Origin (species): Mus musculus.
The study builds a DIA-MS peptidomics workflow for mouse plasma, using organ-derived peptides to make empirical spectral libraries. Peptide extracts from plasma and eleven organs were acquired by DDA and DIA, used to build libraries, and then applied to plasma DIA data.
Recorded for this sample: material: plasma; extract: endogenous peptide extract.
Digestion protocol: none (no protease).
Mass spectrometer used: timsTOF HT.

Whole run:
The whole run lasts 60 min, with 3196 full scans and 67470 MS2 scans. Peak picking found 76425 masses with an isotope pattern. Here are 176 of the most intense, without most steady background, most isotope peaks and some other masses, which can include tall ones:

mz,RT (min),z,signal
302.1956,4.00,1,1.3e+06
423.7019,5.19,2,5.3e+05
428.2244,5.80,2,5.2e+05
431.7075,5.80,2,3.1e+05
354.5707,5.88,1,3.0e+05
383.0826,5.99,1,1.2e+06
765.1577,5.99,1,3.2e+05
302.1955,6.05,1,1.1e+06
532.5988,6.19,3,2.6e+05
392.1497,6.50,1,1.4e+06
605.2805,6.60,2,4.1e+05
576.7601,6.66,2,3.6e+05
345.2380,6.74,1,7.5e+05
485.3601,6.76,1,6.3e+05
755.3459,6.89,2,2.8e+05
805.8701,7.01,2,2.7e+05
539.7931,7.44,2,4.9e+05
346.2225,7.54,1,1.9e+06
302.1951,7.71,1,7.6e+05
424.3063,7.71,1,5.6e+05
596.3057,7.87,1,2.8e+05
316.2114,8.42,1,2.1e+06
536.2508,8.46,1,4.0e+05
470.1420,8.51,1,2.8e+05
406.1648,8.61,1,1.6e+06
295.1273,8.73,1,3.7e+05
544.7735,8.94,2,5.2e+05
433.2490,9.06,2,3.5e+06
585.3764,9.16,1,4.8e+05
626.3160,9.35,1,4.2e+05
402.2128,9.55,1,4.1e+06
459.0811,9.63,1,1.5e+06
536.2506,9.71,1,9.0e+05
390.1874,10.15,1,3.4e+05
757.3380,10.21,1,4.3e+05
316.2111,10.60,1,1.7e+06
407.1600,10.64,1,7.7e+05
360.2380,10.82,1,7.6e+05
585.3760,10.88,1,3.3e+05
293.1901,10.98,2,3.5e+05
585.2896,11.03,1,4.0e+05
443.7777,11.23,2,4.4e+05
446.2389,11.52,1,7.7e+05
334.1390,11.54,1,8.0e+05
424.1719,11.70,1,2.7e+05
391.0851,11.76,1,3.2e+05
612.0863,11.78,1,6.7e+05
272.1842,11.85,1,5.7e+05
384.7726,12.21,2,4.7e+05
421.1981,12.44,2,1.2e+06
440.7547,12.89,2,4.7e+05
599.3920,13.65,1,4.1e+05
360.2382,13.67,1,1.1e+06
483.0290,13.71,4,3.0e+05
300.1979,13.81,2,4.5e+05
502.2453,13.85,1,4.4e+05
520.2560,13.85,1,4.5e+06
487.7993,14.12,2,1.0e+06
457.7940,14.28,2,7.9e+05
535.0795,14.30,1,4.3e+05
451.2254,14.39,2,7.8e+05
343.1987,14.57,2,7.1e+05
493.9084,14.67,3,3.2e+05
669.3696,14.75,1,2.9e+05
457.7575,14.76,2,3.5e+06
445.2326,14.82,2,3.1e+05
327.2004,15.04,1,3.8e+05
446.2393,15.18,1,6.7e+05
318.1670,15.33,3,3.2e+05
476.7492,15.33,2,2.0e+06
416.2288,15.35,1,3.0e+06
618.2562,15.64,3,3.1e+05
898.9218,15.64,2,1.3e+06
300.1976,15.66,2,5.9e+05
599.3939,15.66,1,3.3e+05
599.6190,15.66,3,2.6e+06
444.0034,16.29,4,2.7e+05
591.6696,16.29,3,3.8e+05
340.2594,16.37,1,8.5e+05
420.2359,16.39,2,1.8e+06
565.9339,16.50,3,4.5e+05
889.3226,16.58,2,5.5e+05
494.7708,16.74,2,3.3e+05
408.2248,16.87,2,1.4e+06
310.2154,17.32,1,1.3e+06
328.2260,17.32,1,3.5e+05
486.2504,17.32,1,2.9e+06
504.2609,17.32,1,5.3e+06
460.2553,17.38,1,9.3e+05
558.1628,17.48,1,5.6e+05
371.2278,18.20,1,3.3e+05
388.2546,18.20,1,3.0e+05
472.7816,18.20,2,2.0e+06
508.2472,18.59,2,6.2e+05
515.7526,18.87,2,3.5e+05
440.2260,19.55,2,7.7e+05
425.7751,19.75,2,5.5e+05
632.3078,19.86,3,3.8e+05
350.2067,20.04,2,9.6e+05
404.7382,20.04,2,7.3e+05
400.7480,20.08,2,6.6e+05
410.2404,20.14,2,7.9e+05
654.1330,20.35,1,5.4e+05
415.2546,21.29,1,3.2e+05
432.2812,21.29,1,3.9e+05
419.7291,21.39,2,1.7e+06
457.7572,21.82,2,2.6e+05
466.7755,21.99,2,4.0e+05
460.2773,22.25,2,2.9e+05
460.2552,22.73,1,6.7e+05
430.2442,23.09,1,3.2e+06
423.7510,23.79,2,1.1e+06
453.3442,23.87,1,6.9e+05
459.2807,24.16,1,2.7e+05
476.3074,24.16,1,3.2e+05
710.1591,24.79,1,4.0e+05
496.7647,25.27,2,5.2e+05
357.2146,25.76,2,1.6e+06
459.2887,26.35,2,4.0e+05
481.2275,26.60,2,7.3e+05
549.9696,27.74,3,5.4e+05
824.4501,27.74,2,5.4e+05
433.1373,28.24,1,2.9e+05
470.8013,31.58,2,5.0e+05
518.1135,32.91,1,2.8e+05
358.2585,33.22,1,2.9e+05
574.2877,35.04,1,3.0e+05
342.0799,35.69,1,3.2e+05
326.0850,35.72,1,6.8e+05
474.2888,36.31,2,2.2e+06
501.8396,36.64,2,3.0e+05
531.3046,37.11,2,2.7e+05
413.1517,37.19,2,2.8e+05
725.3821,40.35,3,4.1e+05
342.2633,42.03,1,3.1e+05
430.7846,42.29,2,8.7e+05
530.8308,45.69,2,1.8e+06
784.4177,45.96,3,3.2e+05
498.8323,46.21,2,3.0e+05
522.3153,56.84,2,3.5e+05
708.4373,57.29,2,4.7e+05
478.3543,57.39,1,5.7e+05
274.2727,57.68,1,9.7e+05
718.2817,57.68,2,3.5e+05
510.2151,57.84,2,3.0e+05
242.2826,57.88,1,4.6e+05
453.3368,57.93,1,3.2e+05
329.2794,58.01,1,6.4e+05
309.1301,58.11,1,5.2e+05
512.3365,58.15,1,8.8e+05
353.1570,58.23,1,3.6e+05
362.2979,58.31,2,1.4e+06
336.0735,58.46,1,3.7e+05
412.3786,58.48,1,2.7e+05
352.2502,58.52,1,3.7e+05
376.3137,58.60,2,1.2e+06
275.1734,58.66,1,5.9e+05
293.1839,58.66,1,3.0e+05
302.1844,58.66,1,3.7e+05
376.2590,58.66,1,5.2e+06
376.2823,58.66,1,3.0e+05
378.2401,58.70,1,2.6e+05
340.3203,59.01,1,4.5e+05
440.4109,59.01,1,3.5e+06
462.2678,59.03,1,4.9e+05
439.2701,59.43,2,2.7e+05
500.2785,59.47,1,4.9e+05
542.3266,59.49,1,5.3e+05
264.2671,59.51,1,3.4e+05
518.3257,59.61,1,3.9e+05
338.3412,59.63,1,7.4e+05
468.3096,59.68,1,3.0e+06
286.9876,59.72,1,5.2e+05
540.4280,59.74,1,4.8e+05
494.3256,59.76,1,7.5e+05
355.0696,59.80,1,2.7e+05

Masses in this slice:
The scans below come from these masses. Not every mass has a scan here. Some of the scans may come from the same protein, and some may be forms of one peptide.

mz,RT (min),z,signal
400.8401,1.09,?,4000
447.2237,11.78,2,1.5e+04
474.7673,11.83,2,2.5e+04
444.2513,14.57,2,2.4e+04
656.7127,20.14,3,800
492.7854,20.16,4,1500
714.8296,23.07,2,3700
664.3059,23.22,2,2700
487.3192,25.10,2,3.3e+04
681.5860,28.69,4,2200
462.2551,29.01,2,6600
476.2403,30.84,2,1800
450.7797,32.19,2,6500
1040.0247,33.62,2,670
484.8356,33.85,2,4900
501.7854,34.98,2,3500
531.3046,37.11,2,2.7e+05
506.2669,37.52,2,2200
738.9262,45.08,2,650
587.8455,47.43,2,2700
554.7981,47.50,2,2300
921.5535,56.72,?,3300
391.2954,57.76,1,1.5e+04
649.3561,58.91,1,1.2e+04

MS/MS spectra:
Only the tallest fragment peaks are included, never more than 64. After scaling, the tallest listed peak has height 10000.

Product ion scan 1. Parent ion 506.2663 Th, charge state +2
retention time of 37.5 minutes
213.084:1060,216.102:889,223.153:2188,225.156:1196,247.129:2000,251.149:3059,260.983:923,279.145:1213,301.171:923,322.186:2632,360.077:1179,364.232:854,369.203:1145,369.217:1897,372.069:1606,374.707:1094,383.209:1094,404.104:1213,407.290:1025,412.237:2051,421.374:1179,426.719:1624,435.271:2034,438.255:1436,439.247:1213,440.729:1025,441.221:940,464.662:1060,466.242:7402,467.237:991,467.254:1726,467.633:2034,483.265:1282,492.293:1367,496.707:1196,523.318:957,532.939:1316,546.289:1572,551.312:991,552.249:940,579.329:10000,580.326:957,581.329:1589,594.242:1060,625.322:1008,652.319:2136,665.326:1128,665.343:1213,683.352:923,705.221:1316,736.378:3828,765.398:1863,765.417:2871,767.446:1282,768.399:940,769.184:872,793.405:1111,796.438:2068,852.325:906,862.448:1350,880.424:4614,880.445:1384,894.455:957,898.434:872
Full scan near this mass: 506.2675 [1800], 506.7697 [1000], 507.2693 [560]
Match: SGAIHIWDL
ID confidence: 99%
Identified fragments: 579.33 (b6), 466.24 (b5), 880.42 (b8), 322.19 (internal AIH), 796.44 (y6), 435.27 (internal AIHI), 247.13 (y2), 765.40 (b7), 546.29 (y4), 665.34 (y5-18), 383.21 (b7^2+), 683.35 (y5), 216.10 (b3), 364.23 (internal IHI)

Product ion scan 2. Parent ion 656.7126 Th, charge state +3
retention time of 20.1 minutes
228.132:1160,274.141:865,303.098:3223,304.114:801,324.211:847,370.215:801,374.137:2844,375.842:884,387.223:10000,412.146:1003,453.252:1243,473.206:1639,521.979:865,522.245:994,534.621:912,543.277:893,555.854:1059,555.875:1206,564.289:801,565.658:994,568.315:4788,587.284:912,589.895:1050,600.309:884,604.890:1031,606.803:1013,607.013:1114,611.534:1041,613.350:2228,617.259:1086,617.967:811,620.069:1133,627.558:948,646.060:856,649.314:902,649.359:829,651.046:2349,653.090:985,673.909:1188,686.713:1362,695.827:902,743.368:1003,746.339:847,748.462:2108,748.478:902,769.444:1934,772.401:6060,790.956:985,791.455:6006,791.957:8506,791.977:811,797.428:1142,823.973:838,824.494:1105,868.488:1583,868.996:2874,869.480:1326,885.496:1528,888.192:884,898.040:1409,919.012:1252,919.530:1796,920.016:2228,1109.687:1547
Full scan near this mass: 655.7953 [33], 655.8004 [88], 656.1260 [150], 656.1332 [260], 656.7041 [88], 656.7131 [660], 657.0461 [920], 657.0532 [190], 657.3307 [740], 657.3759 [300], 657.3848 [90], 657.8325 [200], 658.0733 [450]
Match: [Acetyl]-MEAVPEKKKKVATVPGTL
ID confidence: 90%
Identified fragments: 387.22 (y4), 791.96 (b14^2+ isotope), 791.46 (b14^2+), 303.10 (b2), 869.00 (b16^2+ isotope), 374.14 (b3), 748.46 (y14^2+), 473.21 (b4), 868.49 (b16^2+), 898.04 (y17^2+), 919.01 (b17^2+)

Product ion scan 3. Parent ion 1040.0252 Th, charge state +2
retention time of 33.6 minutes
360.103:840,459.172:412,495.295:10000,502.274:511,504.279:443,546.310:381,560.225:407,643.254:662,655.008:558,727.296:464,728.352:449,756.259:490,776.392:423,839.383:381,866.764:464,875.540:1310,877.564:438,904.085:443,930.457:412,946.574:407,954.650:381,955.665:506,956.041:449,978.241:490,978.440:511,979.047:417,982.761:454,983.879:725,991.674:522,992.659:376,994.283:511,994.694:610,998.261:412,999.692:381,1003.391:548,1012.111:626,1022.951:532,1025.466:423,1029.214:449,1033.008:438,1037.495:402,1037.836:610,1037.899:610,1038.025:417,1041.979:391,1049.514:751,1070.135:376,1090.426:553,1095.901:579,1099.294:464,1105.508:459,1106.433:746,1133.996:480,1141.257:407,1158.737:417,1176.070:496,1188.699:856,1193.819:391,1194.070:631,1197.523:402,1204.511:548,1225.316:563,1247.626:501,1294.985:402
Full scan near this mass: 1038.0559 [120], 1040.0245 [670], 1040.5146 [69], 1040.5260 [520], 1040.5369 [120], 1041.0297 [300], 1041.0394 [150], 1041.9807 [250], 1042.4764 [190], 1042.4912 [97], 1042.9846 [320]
Match: EDDVTTTEELAPALVPPPKG
ID confidence: 90%
Identified fragments: 495.30 (y5), 875.54 (y9), 1188.70 (y12), 360.10 (b3), 643.25 (b6-18), 1204.51 (b11), 459.17 (b4), 560.23 (b5), 946.57 (y10)

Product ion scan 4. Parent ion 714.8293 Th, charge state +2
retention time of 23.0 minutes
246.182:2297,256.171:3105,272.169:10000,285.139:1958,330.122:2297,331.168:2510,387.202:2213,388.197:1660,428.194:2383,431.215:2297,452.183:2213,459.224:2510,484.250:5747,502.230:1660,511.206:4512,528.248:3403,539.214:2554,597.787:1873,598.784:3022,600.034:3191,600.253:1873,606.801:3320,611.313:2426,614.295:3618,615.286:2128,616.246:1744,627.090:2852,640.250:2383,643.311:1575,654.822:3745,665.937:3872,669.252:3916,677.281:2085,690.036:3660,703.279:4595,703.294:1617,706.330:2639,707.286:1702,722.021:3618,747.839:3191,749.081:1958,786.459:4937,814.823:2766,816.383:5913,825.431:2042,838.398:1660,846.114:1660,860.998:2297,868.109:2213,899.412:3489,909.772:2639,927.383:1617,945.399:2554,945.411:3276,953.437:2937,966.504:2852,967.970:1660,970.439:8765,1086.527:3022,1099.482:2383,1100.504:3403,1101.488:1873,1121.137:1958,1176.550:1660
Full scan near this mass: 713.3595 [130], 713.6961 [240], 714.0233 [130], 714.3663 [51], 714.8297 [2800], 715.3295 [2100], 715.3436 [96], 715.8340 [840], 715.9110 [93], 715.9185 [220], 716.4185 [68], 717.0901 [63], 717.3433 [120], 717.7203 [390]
Match: TDLEDELEPDPR
ID confidence: 99%
Identified fragments: 272.17 (y2), 970.44 (y8), 484.25 (y4), 703.28 (b6), 606.80 (y10^2+), 953.44 (y8-17), 945.40 (b8), 1099.48 (y9), 387.20 (y3), 597.79 (y10-18^2+), 838.40 (y7-17), 927.38 (b8-18)

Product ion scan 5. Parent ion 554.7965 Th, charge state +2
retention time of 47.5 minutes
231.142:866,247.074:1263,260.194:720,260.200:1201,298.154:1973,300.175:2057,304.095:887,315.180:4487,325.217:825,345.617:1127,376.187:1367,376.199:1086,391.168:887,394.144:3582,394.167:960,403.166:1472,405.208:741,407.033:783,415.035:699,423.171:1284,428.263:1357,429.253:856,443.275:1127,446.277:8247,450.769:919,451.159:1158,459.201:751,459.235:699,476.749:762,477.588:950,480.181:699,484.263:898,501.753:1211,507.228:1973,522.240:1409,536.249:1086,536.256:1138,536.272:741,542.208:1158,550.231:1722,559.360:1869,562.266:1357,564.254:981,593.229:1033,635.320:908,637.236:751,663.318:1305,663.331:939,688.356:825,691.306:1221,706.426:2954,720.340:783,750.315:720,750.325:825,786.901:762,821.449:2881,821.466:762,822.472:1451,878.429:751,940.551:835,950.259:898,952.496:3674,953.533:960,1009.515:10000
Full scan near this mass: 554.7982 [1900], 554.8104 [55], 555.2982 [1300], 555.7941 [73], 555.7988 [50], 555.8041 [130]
Match: VGMDFIWKI
ID confidence: 99%
Identified fragments: 1009.52 (y8), 446.28 (y3), 952.50 (y7), 394.14 (internal MDF), 706.43 (y5), 821.45 (y6), 507.23 (internal MDFI), 559.36 (y4), 550.23 (b5), 403.17 (b4), 522.24 (a5), 376.19 (internal DFI), 428.26 (y3-18), 562.27 (internal DFIW), 663.32 (b6), 260.20 (y2), 635.32 (a6), 304.10 (internal GMD), 429.25 (y3-17), 476.75 (y7^2+)

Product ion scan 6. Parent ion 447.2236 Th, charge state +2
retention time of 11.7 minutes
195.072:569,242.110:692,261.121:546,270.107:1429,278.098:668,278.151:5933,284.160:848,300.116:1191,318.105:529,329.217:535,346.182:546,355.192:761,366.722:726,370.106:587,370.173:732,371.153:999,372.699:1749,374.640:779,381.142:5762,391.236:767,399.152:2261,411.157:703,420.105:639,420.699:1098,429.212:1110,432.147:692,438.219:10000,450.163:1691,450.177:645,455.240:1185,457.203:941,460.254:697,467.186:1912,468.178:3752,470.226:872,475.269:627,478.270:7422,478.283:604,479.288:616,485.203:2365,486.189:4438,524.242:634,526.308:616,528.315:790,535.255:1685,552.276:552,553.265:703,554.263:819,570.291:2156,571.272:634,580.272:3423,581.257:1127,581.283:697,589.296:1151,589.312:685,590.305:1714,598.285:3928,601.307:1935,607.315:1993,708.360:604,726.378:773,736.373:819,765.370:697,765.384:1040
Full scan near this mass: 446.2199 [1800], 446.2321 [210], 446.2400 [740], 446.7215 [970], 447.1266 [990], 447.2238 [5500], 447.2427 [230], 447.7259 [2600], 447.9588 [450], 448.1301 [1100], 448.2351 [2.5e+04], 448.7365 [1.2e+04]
Match: QGTESIKM
ID confidence: 99%
Identified fragments: 438.22 (prec-18^2+), 478.27 (y4), 278.15 (y2), 486.19 (b5-17), 598.29 (b6-18), 485.20 (b5-18), 399.15 (b4-17), 607.32 (y5), 372.70 (b7^2+), 270.11 (b3-17), 589.30 (y5-18), 765.38 (y7), 726.38 (b7-18), 391.24 (y3), 460.25 (y4-18), 708.36 (y6), 329.22 (internal SIK)

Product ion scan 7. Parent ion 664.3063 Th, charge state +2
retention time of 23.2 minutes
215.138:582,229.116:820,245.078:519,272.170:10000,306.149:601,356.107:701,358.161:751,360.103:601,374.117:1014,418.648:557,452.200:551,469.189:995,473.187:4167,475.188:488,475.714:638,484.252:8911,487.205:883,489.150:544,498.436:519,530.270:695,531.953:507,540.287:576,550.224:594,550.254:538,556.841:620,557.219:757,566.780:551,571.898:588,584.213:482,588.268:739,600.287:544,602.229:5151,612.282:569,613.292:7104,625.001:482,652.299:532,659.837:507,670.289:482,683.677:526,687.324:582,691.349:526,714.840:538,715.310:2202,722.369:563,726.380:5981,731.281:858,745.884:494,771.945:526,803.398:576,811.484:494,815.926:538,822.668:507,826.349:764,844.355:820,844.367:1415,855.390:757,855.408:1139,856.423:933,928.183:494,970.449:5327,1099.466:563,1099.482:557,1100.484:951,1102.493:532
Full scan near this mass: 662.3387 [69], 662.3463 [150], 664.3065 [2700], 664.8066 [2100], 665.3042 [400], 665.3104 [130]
Compared with scan 4, this peptide measures about 101.05 Da lighter. Shared peaks include that scan's y2, y4, y8 and y9. Moved by the same mass: scan 4's b6 to 602.23 (b5 here), b8 to 844.36 (b7 here).
Match: DLEDELEPDPR
ID confidence: 99%
Identified fragments: 272.17 (y2), 484.25 (y4), 613.29 (y5), 726.38 (y6), 970.45 (y8), 602.23 (b5), 473.19 (b4), 715.31 (b6), 855.41 (y7), 374.12 (internal EDE), 487.21 (internal LEDE), 229.12 (b2), 844.36 (b7), 826.35 (b7-18), 358.16 (b3), 356.11 (internal EDE-18), 1099.48 (y9), 550.25 (y9^2+), 245.08 (internal ED), 584.21 (b5-18)

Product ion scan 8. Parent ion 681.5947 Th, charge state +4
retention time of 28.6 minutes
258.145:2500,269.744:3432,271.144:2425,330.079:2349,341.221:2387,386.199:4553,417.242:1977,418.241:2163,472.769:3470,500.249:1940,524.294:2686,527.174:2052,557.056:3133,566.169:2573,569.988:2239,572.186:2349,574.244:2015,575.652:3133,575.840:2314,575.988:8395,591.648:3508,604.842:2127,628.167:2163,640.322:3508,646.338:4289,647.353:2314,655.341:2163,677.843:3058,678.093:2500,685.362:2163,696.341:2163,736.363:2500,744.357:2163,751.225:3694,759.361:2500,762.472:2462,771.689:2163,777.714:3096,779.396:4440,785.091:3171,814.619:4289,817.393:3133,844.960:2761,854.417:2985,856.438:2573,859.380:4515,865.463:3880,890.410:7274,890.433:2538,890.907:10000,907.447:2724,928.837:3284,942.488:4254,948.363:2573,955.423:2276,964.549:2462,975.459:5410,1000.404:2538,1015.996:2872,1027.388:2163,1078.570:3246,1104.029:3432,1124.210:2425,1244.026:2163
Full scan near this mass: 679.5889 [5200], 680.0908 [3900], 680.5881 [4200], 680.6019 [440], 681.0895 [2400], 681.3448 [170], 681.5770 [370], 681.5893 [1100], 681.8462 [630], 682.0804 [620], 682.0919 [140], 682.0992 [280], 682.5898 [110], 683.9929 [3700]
Match: [Gln->pyro-Glu]-QDSGEVREDLRLPEGDLGKEIEQK
ID confidence: 90%
Identified fragments: 890.91 (b16^2+ isotope), 890.41 (b16^2+), 975.46 (b18^2+), 386.20 (y3-18), 646.34 (y5), 472.77 (y8^2+), 1104.03 (b20^2+), 785.09 (y20^3+), 575.65 (y15^3+), 258.15 (y2-17), 736.36 (b20^3+)

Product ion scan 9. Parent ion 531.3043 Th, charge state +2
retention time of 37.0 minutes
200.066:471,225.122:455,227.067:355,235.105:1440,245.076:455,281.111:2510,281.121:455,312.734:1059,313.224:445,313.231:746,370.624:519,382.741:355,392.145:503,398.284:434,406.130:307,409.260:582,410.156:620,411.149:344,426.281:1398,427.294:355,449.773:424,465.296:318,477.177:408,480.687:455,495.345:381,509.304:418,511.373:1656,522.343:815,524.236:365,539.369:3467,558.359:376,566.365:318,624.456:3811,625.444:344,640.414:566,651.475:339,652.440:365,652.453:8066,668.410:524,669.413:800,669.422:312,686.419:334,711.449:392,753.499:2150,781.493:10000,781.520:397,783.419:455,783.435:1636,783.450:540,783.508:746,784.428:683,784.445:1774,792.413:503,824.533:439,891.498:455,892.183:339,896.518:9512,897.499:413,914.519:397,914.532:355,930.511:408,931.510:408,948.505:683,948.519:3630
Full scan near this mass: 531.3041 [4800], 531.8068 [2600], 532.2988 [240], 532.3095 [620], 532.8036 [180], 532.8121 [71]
Match: IGVRLIEDF
ID confidence: 99%
Identified fragments: 781.49 (b7), 896.52 (b8), 652.45 (b6), 624.46 (a6), 948.52 (y8), 539.37 (b5), 281.11 (y2), 753.50 (a7), 511.37 (a5), 426.28 (b4), 522.34 (b5-17), 410.16 (y3), 409.26 (b4-17), 392.15 (y3-18), 792.41 (y6), 245.08 (internal ED), 891.50 (y7), 930.51 (y8-18), 931.51 (y8-18 isotope), 227.07 (internal ED-18), 382.74 (b7-17^2+)

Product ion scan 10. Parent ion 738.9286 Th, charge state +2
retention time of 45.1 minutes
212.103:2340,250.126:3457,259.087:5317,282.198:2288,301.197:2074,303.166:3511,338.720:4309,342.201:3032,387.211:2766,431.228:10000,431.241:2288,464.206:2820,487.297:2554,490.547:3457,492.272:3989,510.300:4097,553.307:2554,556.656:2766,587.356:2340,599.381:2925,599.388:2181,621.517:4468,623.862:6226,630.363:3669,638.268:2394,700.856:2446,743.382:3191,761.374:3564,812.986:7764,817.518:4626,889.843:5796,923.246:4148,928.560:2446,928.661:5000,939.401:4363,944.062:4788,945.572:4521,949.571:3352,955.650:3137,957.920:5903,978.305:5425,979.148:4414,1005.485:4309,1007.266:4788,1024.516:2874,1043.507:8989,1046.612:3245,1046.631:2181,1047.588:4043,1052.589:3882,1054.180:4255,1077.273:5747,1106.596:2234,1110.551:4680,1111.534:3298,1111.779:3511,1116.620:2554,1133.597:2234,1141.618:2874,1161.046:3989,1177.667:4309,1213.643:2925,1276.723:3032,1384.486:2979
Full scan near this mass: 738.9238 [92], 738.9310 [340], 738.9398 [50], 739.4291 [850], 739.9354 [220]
Match: SIVMTQTPKFLLV
ID confidence: 99%
Identified fragments: 431.23 (b4), 817.52 (y7), 945.57 (y8), 1177.67 (y10), 630.36 (y11-17^2+), 761.37 (b7), 743.38 (b7-18), 1276.72 (y11), 928.56 (y8-17), 1133.60 (b10), 1046.63 (y9)

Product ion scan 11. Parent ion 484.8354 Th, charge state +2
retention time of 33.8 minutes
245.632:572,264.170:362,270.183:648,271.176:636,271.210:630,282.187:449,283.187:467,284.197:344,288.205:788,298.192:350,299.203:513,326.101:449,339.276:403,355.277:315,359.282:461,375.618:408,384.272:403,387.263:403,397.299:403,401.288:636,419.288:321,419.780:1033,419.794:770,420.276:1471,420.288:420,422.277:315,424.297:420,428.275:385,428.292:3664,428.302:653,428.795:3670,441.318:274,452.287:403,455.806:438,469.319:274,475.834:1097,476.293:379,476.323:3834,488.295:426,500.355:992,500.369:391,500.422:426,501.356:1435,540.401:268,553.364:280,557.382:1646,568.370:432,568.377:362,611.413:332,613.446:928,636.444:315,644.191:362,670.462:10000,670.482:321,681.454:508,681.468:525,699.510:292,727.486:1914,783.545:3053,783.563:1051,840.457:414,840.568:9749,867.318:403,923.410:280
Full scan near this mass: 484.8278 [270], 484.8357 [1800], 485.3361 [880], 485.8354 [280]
Match: KGLGLVIRL
ID confidence: 99%
Identified fragments: 670.46 (y6), 840.57 (y8), 476.32 (prec-17^2+), 783.55 (y7), 475.83 (prec-18^2+), 500.36 (y4), 613.45 (y5), 288.21 (y2), 270.18 (internal GLV), 271.18 (y2-17), 401.29 (y3), 271.21 (a3), 681.47 (b7), 299.20 (b3), 282.19 (b3-17), 452.29 (b5-17), 568.38 (b6), 284.20 (internal LGL), 419.29 (b8^2+), 441.32 (a5), 469.32 (b5)

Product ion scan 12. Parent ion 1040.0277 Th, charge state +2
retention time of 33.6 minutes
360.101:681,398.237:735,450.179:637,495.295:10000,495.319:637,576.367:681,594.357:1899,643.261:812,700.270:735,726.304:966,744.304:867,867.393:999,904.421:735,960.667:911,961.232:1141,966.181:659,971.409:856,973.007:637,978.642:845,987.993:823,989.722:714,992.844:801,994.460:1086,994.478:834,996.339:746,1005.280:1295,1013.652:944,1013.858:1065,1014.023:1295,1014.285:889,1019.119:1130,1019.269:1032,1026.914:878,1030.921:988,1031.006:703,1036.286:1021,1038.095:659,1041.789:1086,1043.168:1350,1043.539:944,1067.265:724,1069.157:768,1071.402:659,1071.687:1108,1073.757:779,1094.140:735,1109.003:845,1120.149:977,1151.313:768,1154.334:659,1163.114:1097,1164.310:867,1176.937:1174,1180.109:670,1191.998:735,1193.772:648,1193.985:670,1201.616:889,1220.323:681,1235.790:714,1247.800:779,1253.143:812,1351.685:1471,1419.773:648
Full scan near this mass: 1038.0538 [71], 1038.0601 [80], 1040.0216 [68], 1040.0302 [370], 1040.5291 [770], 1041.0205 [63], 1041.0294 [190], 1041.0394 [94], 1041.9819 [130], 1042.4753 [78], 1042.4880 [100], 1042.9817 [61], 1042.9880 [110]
Match: EDDVTTTEELAPALVPPPKG
ID confidence: 60%
Identified fragments: 495.30 (y5), 594.36 (y6), 744.30 (b7-18), 643.26 (b6-18), 398.24 (y4), 1031.01 (prec-18^2+), 360.10 (b3)

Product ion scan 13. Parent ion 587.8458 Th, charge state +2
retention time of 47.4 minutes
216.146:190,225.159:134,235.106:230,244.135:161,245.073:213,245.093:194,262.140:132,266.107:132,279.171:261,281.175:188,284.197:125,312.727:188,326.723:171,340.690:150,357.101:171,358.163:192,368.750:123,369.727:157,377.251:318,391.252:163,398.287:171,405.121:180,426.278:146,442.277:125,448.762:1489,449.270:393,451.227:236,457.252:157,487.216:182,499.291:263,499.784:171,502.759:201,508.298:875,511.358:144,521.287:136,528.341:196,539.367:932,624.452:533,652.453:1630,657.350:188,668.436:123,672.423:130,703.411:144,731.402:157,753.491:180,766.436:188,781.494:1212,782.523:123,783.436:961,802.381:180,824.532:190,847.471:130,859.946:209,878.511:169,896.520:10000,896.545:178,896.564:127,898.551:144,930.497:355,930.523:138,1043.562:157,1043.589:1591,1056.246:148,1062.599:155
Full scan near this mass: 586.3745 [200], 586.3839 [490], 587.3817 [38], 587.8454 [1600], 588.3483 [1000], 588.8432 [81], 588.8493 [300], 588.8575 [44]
Against scan 9, the neutral mass is about 113.08 Da heavier. Recurring here: that scan's b4, b5, b6, b7 and b8.
Match: IGVRLIEDFL
ID confidence: 99%
Identified fragments: 896.52 (b8), 652.45 (b6), 1043.59 (b9), 448.76 (b8^2+), 781.49 (b7), 539.37 (b5), 624.45 (a6), 279.17 (y2), 358.16 (internal IED), 398.29 (a4), 878.51 (b8-18), 391.25 (b7^2+), 731.40 (y6-18), 426.28 (b4)

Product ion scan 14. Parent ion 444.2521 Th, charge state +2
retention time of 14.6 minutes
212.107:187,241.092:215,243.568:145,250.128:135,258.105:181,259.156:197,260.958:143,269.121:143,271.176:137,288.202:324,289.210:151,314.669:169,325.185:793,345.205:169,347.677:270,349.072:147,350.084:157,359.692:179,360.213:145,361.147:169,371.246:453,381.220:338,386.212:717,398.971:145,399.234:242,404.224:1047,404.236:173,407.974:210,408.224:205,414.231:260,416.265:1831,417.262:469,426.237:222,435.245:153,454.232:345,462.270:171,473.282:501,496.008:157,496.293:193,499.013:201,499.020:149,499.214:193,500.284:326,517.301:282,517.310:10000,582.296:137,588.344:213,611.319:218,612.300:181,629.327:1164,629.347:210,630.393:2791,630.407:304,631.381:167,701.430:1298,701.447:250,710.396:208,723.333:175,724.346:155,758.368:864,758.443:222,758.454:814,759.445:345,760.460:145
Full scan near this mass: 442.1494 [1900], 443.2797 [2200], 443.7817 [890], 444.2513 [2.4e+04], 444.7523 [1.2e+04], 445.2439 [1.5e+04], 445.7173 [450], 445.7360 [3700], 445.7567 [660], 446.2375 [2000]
Match: EGAITQRL
ID confidence: 98%
Identified fragments: 517.31 (y4), 630.39 (y5), 416.27 (y3), 701.43 (y6), 758.45 (y7), 386.21 (internal TQR), 454.23 (b5-18), 500.28 (y4-17), 288.20 (y2), 399.23 (y3-17), 259.16 (y4^2+), 258.11 (b3), 435.25 (prec-18^2+), 271.18 (y2-17), 582.30 (b6-18)

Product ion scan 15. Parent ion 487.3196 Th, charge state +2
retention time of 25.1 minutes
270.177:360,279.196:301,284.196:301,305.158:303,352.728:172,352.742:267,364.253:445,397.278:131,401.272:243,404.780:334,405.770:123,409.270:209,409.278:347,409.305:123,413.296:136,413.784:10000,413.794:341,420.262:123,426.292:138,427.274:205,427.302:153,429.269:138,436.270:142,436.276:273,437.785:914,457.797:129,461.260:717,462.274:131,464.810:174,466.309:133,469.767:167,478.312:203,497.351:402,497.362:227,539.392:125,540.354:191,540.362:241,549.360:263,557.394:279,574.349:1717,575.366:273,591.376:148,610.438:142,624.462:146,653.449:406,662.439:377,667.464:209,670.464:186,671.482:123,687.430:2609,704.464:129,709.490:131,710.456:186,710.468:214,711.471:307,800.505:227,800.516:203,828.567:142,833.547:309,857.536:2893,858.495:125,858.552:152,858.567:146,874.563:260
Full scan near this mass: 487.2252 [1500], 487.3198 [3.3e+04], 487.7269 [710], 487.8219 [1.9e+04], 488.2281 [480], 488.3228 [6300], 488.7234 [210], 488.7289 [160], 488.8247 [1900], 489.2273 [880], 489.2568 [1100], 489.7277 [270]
Match: VVALLRRF
ID confidence: 65%
Identified fragments: 857.54 (y7-17), 687.43 (y5-17), 574.35 (y4-17), 437.79 (y7^2+), 461.26 (y3-17), 270.18 (b3), 404.78 (b7^2+), 305.16 (y2-17), 284.20 (internal VAL), 874.56 (y7), 478.31 (prec-18^2+), 352.73 (y5^2+), 591.38 (y4), 426.29 (internal LRR), 429.27 (y7-17^2+), 704.46 (y5)

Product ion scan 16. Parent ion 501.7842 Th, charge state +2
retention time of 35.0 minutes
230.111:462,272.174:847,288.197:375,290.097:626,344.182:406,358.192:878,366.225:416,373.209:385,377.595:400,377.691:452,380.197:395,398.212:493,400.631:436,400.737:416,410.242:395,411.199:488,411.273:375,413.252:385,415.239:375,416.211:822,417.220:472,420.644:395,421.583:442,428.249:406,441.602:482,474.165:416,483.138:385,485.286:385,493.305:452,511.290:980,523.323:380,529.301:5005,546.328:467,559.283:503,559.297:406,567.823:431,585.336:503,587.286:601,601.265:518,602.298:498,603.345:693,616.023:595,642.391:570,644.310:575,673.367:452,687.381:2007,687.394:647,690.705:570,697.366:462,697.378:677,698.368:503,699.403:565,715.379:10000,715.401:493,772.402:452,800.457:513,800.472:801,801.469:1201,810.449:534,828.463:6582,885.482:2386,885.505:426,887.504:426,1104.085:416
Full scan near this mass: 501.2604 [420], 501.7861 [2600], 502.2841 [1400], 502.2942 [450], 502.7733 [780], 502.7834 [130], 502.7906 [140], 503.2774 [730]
Match: KGTELWLGV
ID confidence: 90%
Identified fragments: 715.38 (b6), 828.46 (b7), 529.30 (b5), 885.48 (b8), 687.38 (a6), 511.29 (b5-18), 358.19 (b6^2+), 416.21 (b4), 800.47 (a7), 810.45 (b7-18), 697.37 (b6-18), 344.18 (internal TEL), 413.25 (internal LWL), 288.20 (y3)

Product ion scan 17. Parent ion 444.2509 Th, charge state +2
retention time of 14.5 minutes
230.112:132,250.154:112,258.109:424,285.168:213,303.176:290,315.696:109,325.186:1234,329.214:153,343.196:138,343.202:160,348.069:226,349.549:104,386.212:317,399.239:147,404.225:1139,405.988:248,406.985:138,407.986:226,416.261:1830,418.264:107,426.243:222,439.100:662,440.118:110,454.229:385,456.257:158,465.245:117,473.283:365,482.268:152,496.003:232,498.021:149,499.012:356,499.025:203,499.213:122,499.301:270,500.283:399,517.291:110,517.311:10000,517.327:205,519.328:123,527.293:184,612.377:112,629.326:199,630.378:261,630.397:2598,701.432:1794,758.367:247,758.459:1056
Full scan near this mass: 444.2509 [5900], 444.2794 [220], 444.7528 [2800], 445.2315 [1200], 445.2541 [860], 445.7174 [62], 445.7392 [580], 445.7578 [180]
Same precursor as scan 14 and at about the same time. Recurring here: that scan's b3, y3, y4, y5, y6 and y7.
Match: EGAITQRL
ID confidence: 99%
Identified fragments: 517.31 (y4), 630.40 (y5), 416.26 (y3), 701.43 (y6), 325.19 (internal ITQ-18), 758.46 (y7), 258.11 (b3), 500.28 (y4-17), 454.23 (b5-18), 386.21 (internal TQR), 499.30 (y4-18), 285.17 (internal QR), 399.24 (y3-17), 343.20 (internal ITQ), 230.11 (a3), 250.15 (y4-18^2+), 612.38 (y5-18), 315.70 (y5^2+)

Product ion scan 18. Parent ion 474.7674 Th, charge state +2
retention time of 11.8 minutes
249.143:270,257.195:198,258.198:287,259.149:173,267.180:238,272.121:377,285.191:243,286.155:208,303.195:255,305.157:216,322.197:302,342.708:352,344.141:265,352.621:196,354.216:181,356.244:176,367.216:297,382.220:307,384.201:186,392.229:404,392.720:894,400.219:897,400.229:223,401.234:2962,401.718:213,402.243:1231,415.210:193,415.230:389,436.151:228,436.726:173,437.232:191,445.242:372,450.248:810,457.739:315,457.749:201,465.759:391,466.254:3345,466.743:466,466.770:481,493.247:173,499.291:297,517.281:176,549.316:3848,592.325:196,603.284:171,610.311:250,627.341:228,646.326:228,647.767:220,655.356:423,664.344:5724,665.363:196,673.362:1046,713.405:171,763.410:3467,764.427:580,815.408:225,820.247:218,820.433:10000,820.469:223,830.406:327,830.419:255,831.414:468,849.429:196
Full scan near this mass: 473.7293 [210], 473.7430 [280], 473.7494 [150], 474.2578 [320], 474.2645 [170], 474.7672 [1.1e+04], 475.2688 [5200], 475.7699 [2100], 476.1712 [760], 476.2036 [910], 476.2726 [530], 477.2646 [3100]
Match: KGVDVQRF
ID confidence: 99%
Identified fragments: 820.43 (y7), 664.34 (y5), 549.32 (y4), 763.41 (y6), 466.25 (prec-17^2+), 400.22 (b4), 450.25 (y3), 392.23 (b7^2+), 465.76 (prec-18^2+), 499.29 (b5), 610.31 (b6-17), 285.19 (b3), 267.18 (b3-18), 627.34 (b6), 646.33 (y5-18), 305.16 (y2-17), 401.72 (y7-18^2+), 257.20 (a3)

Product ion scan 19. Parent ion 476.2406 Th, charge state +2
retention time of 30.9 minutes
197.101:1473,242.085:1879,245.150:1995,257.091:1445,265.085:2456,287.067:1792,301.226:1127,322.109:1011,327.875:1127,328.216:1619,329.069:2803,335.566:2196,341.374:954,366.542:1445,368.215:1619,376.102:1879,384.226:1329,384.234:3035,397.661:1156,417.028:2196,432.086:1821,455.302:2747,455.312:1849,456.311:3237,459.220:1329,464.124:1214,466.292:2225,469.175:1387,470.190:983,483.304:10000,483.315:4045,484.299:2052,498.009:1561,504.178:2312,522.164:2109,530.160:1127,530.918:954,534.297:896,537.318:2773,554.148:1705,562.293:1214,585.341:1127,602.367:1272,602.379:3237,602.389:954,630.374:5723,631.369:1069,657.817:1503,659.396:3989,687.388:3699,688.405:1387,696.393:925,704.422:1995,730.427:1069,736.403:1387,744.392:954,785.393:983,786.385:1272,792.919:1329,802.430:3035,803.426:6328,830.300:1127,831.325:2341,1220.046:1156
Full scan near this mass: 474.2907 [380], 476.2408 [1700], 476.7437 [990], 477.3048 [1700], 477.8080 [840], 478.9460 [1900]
Match: RGIGVFGDM
ID confidence: 99%
Identified fragments: 483.30 (b5), 630.37 (b6), 659.40 (a7), 687.39 (b7), 602.38 (a6), 384.23 (b4), 802.43 (b8), 265.09 (y2), 455.31 (a5), 197.10 (b2-17), 469.18 (y4), 322.11 (y3), 785.39 (b8-17)

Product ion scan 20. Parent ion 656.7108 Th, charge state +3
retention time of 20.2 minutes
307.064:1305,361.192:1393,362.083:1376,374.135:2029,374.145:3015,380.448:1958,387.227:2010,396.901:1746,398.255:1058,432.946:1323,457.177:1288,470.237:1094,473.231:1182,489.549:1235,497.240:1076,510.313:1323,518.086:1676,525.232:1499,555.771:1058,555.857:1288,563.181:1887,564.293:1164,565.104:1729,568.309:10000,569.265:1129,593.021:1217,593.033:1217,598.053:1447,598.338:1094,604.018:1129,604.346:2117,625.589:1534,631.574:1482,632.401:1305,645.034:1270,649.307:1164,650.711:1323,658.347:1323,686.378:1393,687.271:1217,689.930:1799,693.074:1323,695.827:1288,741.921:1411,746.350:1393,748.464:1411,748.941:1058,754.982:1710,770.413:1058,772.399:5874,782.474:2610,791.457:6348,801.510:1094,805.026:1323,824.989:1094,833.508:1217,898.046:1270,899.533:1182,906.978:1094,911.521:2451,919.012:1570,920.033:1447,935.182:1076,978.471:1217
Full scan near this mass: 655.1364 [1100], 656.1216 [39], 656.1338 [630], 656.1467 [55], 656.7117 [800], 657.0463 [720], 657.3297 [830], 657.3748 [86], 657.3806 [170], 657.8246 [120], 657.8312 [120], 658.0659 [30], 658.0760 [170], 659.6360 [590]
The same precursor as scan 2 and at about the same time. Recurring here: scan 2's b3, b14^2+, b17^2+, y4, y14^2+ and y17^2+.
Match: [Acetyl]-MEAVPEKKKKVATVPGTL
ID confidence: 90%
Identified fragments: 791.46 (b14^2+), 374.14 (b3), 387.23 (y4), 919.01 (b17^2+), 741.92 (b13^2+), 748.46 (y14^2+), 650.71 (prec-18^3+), 898.05 (y17^2+), 833.51 (y16^2+), 824.99 (y16-17^2+)

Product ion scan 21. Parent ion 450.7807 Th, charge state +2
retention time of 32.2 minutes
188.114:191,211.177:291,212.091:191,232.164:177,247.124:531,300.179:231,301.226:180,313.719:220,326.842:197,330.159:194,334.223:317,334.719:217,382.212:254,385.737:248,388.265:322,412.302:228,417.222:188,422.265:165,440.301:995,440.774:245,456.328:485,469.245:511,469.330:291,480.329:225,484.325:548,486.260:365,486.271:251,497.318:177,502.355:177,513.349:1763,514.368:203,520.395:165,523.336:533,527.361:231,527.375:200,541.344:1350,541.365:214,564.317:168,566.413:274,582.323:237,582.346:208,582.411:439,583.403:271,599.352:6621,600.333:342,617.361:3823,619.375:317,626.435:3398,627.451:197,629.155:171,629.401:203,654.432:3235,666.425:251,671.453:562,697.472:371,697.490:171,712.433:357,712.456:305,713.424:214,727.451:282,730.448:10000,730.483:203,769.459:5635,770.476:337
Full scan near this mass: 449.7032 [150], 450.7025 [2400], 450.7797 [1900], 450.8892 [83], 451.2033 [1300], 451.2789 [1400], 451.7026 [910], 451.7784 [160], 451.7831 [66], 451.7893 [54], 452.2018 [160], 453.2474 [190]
Match: GIIRTLDL
ID confidence: 98%
Identified fragments: 730.45 (y6), 599.35 (y5-18), 769.46 (b7), 617.36 (y5), 626.44 (a6), 654.43 (b6), 513.35 (a5), 541.34 (b5), 440.30 (b4), 484.33 (internal IIRT), 523.34 (b5-18), 247.12 (y2), 712.43 (y6-18), 600.33 (y5-17), 486.27 (internal RTLD), 300.18 (y5-18^2+), 412.30 (a4), 713.42 (y6-17), 422.27 (y7^2+)

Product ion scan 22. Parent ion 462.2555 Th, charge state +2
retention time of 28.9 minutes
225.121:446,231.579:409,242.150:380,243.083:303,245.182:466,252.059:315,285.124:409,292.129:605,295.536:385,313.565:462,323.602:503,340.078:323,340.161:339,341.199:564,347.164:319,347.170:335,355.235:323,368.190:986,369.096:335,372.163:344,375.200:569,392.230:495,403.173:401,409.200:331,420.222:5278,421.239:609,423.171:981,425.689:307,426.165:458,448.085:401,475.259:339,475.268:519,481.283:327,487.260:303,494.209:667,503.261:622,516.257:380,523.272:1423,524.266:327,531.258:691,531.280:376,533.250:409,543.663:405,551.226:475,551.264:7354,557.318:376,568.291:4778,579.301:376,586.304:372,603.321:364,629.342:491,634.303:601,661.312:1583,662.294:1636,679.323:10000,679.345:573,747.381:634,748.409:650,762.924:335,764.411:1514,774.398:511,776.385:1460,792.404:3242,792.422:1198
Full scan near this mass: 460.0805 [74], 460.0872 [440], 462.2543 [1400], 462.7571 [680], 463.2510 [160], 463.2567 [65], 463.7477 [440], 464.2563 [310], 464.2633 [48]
Match: KGAYMQLL
ID confidence: 80%
Identified fragments: 679.32 (b6), 551.26 (b5), 420.22 (b4), 792.40 (b7), 662.29 (b6-17), 661.31 (b6-18), 764.41 (a7), 423.17 (internal YMQ), 292.13 (internal GAY), 774.40 (b7-18), 392.23 (a4), 245.18 (y2), 533.25 (b5-18), 242.15 (internal QL), 340.16 (b6^2+), 355.24 (y3-18), 487.26 (y4-17)

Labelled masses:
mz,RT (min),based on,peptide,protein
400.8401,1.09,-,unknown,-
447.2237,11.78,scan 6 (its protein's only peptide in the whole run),QGTESIKM,Puf60 (rests on one peptide)
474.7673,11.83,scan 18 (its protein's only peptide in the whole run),KGVDVQRF,Nbas (rests on one peptide)
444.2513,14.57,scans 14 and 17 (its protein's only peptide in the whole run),EGAITQRL,Trim56 (rests on one peptide)
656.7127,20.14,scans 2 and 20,[Acetyl]-MEAVPEKKKKVATVPGTL,Rpl7
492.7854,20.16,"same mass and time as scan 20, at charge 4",[Acetyl]-MEAVPEKKKKVATVPGTL,Rpl7
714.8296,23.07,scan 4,TDLEDELEPDPR,Proc
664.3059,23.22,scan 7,DLEDELEPDPR,Proc
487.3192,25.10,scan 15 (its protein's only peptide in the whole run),VVALLRRF (uncertain),"Pacs2, if the peptide is right (rests on one peptide)"
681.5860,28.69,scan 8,[Gln->pyro-Glu]-QDSGEVREDLRLPEGDLGKEIEQK,Eif5a
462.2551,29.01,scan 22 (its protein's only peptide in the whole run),KGAYMQLL (uncertain),"Gvin1, if the peptide is right (rests on one peptide)"
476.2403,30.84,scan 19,RGIGVFGDM,Mars1
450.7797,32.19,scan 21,GIIRTLDL,Copa
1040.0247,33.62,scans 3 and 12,EDDVTTTEELAPALVPPPKG,Adipoq
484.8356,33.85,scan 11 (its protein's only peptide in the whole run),KGLGLVIRL,Gcn1 (rests on one peptide)
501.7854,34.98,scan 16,KGTELWLGV,Rdx
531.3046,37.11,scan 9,IGVRLIEDF,Trappc3
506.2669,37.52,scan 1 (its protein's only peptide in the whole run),SGAIHIWDL,Mlst8 (rests on one peptide)
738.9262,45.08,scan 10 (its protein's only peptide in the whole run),SIVMTQTPKFLLV,Igkv6-32 (rests on one peptide)
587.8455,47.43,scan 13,IGVRLIEDFL,Trappc3
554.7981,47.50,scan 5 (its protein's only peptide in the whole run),VGMDFIWKI,Usp24 (rests on one peptide)
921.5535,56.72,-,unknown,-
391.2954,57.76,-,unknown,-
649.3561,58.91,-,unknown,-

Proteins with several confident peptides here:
- Scans 4 and 7: 2 peptides of Vitamin K-dependent protein C (Proc, P33587). These scans cover residues 200-211 of its 460 residues.
- Scans 9 and 13: 2 peptides of Trafficking protein particle complex subunit 3 (Trappc3, O55013). These scans cover residues 51-60 of its 180 residues.